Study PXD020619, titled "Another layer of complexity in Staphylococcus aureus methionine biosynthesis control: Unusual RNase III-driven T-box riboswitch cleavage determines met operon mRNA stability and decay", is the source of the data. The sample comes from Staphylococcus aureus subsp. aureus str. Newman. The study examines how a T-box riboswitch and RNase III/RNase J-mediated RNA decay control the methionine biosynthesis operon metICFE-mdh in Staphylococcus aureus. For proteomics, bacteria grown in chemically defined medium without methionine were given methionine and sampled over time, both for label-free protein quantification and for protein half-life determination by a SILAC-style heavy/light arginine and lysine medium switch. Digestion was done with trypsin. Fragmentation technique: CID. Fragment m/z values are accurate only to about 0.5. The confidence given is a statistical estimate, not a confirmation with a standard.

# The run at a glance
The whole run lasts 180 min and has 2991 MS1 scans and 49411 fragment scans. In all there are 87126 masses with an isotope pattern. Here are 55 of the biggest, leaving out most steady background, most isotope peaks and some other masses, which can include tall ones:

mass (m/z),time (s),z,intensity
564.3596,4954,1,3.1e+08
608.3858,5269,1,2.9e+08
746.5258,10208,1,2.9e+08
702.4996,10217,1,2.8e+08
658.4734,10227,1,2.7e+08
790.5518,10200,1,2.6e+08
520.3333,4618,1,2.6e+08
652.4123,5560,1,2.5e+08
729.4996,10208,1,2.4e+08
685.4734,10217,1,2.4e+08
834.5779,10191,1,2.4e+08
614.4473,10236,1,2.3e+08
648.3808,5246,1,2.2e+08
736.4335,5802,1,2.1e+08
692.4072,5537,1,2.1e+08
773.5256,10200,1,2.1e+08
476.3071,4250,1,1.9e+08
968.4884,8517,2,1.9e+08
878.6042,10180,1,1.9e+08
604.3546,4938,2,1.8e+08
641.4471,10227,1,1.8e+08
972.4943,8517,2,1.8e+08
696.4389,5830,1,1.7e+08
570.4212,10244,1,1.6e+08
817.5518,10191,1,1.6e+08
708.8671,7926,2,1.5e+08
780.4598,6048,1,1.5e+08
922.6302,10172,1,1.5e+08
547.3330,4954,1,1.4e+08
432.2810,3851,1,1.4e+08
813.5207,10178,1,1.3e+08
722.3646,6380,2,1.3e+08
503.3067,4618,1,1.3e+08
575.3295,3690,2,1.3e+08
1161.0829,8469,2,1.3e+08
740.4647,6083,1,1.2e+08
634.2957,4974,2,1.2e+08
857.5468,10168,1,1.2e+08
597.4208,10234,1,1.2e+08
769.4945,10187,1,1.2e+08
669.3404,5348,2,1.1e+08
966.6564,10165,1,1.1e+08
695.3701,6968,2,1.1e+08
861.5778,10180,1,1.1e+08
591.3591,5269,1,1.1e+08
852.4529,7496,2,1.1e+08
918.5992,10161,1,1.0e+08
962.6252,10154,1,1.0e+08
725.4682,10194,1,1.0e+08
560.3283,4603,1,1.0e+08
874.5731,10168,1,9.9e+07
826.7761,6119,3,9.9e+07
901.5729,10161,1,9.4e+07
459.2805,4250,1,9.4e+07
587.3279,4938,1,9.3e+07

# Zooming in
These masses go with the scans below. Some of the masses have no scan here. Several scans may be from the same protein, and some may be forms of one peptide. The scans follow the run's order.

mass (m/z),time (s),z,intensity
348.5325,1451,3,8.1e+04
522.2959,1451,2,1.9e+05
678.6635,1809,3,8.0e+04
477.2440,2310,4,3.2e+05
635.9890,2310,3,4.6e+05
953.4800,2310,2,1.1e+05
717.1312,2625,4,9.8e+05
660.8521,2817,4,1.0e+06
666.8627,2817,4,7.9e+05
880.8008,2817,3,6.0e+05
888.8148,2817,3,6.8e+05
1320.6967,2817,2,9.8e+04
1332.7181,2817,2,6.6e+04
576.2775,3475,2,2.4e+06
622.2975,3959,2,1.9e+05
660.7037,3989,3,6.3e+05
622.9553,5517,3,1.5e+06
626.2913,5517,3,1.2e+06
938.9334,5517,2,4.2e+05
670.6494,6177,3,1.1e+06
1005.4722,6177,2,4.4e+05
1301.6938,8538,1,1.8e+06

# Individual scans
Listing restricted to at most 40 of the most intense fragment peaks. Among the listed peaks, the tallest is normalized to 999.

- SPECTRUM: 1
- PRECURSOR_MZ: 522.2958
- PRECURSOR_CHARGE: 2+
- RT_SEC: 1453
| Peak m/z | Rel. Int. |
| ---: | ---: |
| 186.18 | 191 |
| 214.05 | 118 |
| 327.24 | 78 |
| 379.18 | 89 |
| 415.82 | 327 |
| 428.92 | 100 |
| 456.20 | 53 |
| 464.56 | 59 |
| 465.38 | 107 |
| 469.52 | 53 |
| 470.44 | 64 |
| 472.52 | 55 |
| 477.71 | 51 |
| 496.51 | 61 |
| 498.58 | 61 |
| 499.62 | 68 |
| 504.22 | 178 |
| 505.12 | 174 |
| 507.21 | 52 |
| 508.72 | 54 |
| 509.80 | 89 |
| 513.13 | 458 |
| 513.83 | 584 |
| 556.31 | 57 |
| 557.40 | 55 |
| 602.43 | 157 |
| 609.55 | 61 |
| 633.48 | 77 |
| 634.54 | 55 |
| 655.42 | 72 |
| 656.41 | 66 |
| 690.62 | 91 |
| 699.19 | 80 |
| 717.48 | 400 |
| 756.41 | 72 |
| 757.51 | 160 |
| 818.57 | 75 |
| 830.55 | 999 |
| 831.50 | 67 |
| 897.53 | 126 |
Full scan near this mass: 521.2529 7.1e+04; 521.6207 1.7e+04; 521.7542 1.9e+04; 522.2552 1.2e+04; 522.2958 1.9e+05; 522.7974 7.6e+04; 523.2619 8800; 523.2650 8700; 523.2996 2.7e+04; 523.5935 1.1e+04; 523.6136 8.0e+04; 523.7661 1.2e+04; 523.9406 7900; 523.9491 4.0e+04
What each peak is: y5 (602.43) | y6 (717.48) | y7 (830.55) | y7++ (415.82) | y8++ (465.38) | b2 (214.05) | b3 (327.24) | b5 (556.31) | b8 (897.53) | y4-H2O (470.44) | a2 (186.18) | prec-H2O++ (513.13) | y7 M+1 (831.50)
Top candidate: NVLDNNKVK
Confidence: confident
Other possibilities: none found
Protein: a variant or close relative of Bifunctional autolysin (atl, P0C5Z8)

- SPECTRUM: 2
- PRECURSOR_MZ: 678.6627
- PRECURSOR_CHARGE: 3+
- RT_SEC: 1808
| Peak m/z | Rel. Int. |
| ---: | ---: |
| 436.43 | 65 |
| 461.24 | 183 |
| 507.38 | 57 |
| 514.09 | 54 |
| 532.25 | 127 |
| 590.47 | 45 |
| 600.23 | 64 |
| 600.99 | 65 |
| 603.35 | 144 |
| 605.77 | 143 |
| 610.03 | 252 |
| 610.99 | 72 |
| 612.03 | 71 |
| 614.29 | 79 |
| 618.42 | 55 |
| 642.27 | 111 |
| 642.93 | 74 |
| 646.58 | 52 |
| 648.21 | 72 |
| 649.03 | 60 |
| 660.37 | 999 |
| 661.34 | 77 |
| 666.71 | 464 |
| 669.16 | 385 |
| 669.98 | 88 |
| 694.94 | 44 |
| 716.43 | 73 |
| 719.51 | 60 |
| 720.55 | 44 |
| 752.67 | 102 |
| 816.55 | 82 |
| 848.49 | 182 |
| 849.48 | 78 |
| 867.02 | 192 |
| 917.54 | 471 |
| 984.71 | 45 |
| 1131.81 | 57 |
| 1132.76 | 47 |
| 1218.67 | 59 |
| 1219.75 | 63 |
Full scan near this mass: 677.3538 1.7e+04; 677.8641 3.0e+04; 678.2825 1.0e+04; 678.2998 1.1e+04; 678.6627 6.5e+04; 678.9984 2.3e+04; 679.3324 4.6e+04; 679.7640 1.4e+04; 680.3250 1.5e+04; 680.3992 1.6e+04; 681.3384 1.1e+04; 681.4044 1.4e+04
What each peak is: y5 (603.35) | y12++ (694.94) | y13++ (752.67) | y15++ (867.02) | y16++ (917.54) | b11 (1218.67) | b11++ (610.03) | b12++ (666.71) | b13++ (716.43) | y7 or y14++ (816.55)
Top candidate: AETTQDQTTNKNVLDNNK
Confidence: fairly confident
Other possibilities: none found
Protein: a variant or close relative of Bifunctional autolysin (atl, P0C5Z8)

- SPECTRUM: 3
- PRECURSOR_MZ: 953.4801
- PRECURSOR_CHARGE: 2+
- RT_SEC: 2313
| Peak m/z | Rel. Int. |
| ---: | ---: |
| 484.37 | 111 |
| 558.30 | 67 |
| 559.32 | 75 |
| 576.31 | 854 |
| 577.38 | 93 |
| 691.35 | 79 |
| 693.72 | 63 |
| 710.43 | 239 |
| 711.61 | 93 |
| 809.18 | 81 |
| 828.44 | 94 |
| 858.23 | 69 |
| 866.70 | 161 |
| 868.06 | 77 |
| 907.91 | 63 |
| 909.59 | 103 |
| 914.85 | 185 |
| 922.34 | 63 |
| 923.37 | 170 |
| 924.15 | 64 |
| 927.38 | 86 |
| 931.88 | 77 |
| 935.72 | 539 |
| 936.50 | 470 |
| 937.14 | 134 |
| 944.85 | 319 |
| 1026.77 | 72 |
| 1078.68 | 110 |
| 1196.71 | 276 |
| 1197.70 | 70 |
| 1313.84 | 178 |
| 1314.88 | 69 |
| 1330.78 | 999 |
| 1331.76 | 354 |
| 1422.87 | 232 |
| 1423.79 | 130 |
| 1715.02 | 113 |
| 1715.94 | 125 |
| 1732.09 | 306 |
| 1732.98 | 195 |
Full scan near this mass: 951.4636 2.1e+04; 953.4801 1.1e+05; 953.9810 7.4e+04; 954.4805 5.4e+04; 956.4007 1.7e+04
What each peak is: y5 (576.31) | y6 (691.35) | y7 (828.44) | y8 (927.38) | y9 (1026.77) | y11 (1196.71) | y13 (1422.87) | y16++ (868.06) | b5 (484.37) | b7 (710.43) | b11 (1078.68) | b13 (1330.78) | b16++ (809.18) | b17 (1732.09) | b17++ (866.70) | y5-H2O (558.30) | y5-NH3 (559.32) | y8-H2O (909.59) | b13-NH3 (1313.84) | b17-NH3 (1715.02) | prec-H2O++ (944.85) | y5 M+1 (577.38) | b7 M+1 (711.61) | b13-NH3 M+1 (1314.88) | b13 M+1 (1331.76) | y13 M+1 (1423.79) | b17-NH3 M+1 (1715.94) | b17 M+1 (1732.98)
Top candidate: NGVGRPEGIVVHDTANDR
Confidence: confident
Other possibilities: none found
Protein: Bifunctional autolysin (atl, P0C5Z8)

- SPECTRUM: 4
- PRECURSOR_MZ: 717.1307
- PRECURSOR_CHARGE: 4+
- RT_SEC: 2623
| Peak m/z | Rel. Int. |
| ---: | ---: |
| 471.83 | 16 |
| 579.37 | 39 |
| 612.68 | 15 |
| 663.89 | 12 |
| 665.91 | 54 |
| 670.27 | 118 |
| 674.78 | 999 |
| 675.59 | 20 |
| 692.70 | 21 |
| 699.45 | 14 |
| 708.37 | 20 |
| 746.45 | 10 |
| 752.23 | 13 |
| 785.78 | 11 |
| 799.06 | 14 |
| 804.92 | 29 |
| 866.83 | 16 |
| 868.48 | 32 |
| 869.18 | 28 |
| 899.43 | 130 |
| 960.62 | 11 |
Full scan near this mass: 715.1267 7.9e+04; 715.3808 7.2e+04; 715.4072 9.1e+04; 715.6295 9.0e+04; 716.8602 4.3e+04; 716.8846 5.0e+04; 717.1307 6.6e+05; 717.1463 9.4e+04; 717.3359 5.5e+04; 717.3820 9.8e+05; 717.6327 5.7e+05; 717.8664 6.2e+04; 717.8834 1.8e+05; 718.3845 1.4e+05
What each peak is: nothing assigned
Top candidate: unknown

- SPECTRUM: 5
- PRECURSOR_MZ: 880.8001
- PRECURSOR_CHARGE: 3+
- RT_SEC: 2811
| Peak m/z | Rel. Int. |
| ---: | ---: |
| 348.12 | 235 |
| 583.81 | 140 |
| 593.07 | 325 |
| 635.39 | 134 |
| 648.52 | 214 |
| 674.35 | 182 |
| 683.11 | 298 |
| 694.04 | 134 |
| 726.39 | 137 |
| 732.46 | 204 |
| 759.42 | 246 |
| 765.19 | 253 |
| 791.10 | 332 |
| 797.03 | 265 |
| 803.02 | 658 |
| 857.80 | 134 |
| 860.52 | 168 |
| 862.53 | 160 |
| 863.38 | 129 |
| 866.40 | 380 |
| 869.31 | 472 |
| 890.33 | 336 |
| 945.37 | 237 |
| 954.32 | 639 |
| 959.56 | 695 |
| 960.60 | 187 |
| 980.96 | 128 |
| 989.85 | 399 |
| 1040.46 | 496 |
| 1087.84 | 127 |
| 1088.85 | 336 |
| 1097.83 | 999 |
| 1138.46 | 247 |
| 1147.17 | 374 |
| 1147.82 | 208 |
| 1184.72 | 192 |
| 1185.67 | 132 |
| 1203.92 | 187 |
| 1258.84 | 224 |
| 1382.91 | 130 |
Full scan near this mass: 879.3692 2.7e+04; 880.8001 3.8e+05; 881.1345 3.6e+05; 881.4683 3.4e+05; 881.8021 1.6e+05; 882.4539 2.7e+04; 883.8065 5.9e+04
What each peak is: y6 (674.35) | y11 (1184.72) | y13 (1382.91) | y15++ (791.10) | y18++ (954.32) | y19++ (989.85) | y20++ (1040.46) | y20+++ (694.04) | y21++ (1097.83) | y21+++ (732.46) | y22++ (1147.17) | y22+++ (765.19) | y23++ (1203.92) | y23+++ (803.02) | b3 (348.12) | b12 (1258.84) | a6 (635.39) | y8 or b8 (862.53) | y17++ or b17++ (890.33) | y9 or b9 (959.56) | y11 M+1 (1185.67)
Top candidate: AYLVDTAKPTPTPTPKPSTPTTNNK
Confidence: confident
Other possibilities: none found
Protein: a variant or close relative of Bifunctional autolysin (atl, P0C5Z8)

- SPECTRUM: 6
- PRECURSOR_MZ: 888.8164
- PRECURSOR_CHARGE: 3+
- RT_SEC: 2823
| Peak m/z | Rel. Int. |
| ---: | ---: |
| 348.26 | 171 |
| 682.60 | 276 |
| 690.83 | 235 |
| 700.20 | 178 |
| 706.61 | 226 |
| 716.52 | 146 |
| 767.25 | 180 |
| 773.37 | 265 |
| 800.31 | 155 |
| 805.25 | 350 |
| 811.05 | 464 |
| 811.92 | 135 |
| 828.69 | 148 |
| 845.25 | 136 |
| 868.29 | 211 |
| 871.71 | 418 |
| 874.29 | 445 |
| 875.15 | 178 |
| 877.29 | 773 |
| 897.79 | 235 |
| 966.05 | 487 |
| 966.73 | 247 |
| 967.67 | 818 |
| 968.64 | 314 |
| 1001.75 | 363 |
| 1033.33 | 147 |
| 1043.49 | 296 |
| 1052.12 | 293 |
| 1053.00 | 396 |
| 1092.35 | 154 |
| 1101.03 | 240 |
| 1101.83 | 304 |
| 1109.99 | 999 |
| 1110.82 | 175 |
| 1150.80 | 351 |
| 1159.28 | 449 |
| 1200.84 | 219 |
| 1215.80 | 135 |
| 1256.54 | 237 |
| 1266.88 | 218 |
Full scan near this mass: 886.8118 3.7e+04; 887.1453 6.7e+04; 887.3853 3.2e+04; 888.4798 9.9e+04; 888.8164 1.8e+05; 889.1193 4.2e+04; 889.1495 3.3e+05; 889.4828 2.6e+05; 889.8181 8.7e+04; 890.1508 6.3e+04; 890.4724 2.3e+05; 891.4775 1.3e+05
Relative to scan 5, the neutral mass is about 24.05 Da heavier. Recurring here: that scan's b3. Shifted by that mass, divided by the ion's charge: that scan's y18++ to 966.05, y19++ to 1001.75, y20++ to 1052.12, y21++ to 1109.99, y22++ to 1159.28.
What each peak is: y11 (1200.84) | y13++ (700.20) | y18++ (966.05) | y19++ (1001.75) | y20++ (1052.12) | y21++ (1109.99) | y22++ (1159.28) | y23++ (1215.80) | y23+++ (811.05) | b3 (348.26) | b12 (1266.88) | b7-H2O (716.52) | a7 (706.61) | y6 or b13++ (682.60) | y22+++ or b15-NH3++ (773.37) | y9 or b9 (967.67)
Top candidate: AYLVDTAK(+8.01)PTPTPTPK(+8.01)PSTPTTNNK(+8.01)
Confidence: fairly confident
Other possibilities: none found
Protein: a variant or close relative of Bifunctional autolysin (atl, P0C5Z8)

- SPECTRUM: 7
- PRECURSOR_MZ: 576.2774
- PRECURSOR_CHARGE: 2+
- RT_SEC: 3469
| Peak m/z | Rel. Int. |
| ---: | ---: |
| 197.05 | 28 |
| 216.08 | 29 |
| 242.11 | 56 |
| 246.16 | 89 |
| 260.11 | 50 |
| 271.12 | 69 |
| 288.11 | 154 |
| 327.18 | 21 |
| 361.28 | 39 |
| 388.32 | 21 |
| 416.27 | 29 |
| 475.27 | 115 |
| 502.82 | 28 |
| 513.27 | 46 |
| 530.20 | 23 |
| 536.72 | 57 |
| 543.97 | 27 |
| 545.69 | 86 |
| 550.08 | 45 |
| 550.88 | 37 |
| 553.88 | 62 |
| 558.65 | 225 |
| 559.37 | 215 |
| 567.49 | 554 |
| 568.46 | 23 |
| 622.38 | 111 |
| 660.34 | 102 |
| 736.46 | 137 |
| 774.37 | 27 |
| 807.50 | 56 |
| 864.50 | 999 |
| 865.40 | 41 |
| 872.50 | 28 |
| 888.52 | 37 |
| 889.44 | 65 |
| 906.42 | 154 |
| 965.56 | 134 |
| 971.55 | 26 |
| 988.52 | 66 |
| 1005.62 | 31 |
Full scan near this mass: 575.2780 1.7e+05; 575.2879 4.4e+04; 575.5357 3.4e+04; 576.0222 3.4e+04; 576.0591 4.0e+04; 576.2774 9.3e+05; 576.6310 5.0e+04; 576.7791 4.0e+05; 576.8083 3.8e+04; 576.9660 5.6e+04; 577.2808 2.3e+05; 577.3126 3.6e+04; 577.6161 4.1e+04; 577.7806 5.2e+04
What each peak is: y2 (246.16) | y3 (361.28) | y4 (475.27) | y5 (622.38) | y6 (736.46) | y7 (807.50) | y8 (864.50) | y9 (965.56) | b2 (288.11) | b4 (416.27) | b5 (530.20) | b8 (906.42) | b9 (1005.62) | b2-NH3 (271.12) | b3-H2O (327.18) | b5-NH3 (513.27) | b6-NH3 (660.34) | b7-NH3 (774.37) | b8-H2O (888.52) | b8-NH3 (889.44) | b9-NH3 (988.52) | a2 (260.11) | a4 (388.32) | prec-H2O++ (567.49) | y8 M+1 (865.40)
Top candidate: WTGANFNDVK
Confidence: confident
Other possibilities: none found
Protein: a variant or close relative of Bifunctional autolysin (atl, P0C5Z8)

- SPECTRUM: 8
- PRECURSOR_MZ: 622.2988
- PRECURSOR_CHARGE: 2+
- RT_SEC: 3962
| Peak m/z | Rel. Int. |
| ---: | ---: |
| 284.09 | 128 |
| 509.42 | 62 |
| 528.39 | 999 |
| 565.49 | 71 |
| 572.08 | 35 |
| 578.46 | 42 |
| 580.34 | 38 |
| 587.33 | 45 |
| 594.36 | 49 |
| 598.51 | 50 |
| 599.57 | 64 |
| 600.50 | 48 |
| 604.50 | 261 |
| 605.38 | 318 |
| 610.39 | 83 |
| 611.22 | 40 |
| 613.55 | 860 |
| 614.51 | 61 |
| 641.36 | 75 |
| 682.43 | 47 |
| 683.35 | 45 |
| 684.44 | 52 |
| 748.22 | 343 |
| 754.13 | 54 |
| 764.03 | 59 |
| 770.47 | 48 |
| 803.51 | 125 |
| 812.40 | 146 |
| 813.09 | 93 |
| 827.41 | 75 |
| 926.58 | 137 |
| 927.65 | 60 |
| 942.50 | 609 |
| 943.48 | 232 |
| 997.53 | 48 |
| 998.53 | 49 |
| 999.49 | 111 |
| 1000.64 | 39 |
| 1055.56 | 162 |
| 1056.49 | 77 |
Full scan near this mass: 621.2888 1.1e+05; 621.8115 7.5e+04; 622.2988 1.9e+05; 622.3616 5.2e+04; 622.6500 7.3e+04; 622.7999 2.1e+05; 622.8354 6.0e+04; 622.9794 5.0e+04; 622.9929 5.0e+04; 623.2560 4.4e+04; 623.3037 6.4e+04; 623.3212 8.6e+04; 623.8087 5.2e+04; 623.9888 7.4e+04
What each peak is: y4 (528.39) | y5 (641.36) | y6 (770.47) | y7 (827.41) | y8 (942.50) | y9 (1055.56) | b8 (803.51) | b3-H2O (284.09) | prec-H2O++ (613.55) | y8 M+1 (943.48) | y9 M+1 (1056.49)
Top candidate: STIN(+0.98)GEISYMK
Confidence: confident
Other possibilities: none found
Protein: Bifunctional autolysin (atl, P0C5Z8)

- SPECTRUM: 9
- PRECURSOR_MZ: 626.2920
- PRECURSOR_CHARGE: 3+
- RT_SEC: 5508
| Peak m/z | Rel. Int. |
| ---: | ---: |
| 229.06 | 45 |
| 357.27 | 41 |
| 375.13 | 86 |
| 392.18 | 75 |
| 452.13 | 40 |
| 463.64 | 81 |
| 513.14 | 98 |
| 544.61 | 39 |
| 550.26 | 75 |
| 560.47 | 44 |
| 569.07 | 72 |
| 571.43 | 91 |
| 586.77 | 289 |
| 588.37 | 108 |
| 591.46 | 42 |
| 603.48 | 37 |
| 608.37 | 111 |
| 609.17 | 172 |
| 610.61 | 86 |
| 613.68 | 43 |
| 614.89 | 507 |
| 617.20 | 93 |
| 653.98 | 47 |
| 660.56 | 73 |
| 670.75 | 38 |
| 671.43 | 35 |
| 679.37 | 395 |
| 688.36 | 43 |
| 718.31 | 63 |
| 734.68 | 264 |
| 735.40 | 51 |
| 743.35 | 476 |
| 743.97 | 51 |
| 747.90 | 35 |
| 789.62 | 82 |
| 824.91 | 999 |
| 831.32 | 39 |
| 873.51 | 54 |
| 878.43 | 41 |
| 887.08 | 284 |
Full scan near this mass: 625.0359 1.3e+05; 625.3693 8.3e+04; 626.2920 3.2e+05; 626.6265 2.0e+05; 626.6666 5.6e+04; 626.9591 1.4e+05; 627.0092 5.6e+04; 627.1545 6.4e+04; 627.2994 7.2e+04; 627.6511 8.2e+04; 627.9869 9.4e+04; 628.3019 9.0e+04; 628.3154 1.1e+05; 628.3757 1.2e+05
What each peak is: y3 (357.27) | y5 (571.43) | y6 (718.31) | y8++ (463.64) | y9++ (513.14) | y10++ (586.77) | y12++ (679.37) | y13++ (743.35) | y14++ (824.91) | y15+++ (588.37) | b2 (229.06) | b3 (392.18) | b11++ (653.98) | y13-H2O++ (734.68) | b3-NH3 (375.13) | b5-NH3 (617.20) | b6-NH3 (688.36) | b14++ or y7 (789.62)
Top candidate: NNYQNAFVHAFVDGDR(+10.01)
Confidence: confident
Other possibilities: none found
Protein: Bifunctional autolysin (atl, P0C5Z8)

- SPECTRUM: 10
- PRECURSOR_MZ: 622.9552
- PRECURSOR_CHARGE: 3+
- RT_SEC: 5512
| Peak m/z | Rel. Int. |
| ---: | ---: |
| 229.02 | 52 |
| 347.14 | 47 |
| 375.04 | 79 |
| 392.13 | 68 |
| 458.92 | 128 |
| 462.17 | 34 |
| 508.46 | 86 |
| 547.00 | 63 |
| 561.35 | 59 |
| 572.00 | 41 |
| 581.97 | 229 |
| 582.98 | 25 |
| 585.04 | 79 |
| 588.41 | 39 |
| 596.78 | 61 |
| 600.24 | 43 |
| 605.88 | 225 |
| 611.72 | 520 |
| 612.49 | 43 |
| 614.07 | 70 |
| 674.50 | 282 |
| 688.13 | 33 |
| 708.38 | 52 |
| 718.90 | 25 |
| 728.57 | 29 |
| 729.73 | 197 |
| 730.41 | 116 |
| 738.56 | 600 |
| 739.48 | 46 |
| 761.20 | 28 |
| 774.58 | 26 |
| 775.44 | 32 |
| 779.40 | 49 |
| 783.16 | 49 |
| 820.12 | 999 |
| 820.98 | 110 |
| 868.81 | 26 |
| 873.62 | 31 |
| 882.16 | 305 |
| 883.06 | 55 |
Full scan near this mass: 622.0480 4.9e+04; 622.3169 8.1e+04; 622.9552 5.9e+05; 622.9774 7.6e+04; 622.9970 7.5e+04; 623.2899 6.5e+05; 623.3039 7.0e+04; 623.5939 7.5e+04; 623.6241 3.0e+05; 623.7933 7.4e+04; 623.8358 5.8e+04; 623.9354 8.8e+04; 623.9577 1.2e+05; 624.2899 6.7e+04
Against scan 9, the neutral mass is about 10.01 Da lighter. Recurring here: scan 9's b2 and b3. Shifted by that mass, divided by the ion's charge: scan 9's y3 to 347.14, y5 to 561.35, y6 to 708.38, y8++ to 458.92, y9++ to 508.46.
What each peak is: y3 (347.14) | y4 (462.17) | y5 (561.35) | y6 (708.38) | y7 (779.40) | y8++ (458.92) | y9++ (508.46) | y10++ (581.97) | y12++ (674.50) | y13++ (738.56) | y14++ (820.12) | b2 (229.02) | b3 (392.13) | y13-H2O++ or y13-NH3++ (729.73)
Top candidate: NNYQNAFVHAFVDGDR
Confidence: confident
Other possibilities: none found
Protein: Bifunctional autolysin (atl, P0C5Z8)

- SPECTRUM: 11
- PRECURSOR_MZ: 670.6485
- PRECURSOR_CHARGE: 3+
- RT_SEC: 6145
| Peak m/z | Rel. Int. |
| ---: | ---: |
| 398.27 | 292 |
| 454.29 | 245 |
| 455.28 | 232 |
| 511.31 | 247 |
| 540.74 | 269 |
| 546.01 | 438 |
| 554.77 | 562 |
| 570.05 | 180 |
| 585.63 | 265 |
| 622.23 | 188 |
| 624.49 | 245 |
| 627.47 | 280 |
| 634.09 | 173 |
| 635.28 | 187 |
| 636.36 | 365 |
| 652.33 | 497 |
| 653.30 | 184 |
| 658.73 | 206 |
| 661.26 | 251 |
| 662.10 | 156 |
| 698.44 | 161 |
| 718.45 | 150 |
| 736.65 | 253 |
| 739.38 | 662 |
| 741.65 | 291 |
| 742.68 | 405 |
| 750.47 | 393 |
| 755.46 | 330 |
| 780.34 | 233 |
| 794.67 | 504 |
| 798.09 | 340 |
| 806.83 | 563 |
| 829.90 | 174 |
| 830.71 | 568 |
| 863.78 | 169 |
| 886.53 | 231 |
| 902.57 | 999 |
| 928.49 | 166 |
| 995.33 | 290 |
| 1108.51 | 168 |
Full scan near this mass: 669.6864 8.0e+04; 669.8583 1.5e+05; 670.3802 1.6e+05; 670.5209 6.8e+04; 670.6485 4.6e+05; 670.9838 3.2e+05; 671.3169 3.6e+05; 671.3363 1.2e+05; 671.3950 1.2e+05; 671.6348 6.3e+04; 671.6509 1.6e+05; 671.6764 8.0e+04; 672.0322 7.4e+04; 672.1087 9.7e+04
What each peak is: y3 (398.27) | y4 (511.31) | y5 (624.49) | y6 (739.38) | y7 (902.57) | b8 (995.33) | b9 (1108.51) | b9++ (554.77) | b10++ (636.36) | b12++ (750.47) | b13++ (806.83) | b14++ (863.78) | b15++ (928.49) | b9-H2O++ (546.01) | b10-H2O++ (627.47) | b13-H2O++ (798.09)
Top candidate: SHNYSYDQLYDLINEK(+8.01)
Confidence: confident
Other possibilities: none found
Protein: Bifunctional autolysin (atl, P0C5Z8)

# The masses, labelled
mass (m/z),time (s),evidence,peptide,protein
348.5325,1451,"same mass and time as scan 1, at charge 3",NVLDNNKVK,a variant or close relative of atl
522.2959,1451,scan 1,NVLDNNKVK,a variant or close relative of atl
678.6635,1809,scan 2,AETTQDQTTNKNVLDNNK,a variant or close relative of atl
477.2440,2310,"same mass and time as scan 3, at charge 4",NGVGRPEGIVVHDTANDR,atl
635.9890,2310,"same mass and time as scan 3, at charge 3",NGVGRPEGIVVHDTANDR,atl
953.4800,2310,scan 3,NGVGRPEGIVVHDTANDR,atl
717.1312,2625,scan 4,not assigned,-
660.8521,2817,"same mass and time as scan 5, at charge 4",AYLVDTAKPTPTPTPKPSTPTTNNK,a variant or close relative of atl
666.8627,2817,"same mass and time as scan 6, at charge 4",AYLVDTAK(+8.01)PTPTPTPK(+8.01)PSTPTTNNK(+8.01),a variant or close relative of atl
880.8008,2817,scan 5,AYLVDTAKPTPTPTPKPSTPTTNNK,a variant or close relative of atl
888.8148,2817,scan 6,AYLVDTAK(+8.01)PTPTPTPK(+8.01)PSTPTTNNK(+8.01),a variant or close relative of atl
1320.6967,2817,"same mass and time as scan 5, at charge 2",AYLVDTAKPTPTPTPKPSTPTTNNK,a variant or close relative of atl
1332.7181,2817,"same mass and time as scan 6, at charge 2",AYLVDTAK(+8.01)PTPTPTPK(+8.01)PSTPTTNNK(+8.01),a variant or close relative of atl
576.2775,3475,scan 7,WTGANFNDVK,a variant or close relative of atl
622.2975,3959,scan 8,STIN(+0.98)GEISYMK,atl
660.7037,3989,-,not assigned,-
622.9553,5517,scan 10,NNYQNAFVHAFVDGDR,atl
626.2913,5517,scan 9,NNYQNAFVHAFVDGDR(+10.01),atl
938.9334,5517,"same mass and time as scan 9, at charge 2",NNYQNAFVHAFVDGDR(+10.01),atl
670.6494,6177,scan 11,SHNYSYDQLYDLINEK(+8.01),atl
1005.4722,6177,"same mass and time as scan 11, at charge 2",SHNYSYDQLYDLINEK(+8.01),atl
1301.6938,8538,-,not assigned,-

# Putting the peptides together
- Scans 1, 2, 3, 5, 6, 7, 8, 9, 10 and 11: 8 peptides of Bifunctional autolysin (atl, P0C5Z8) or of its close relatives.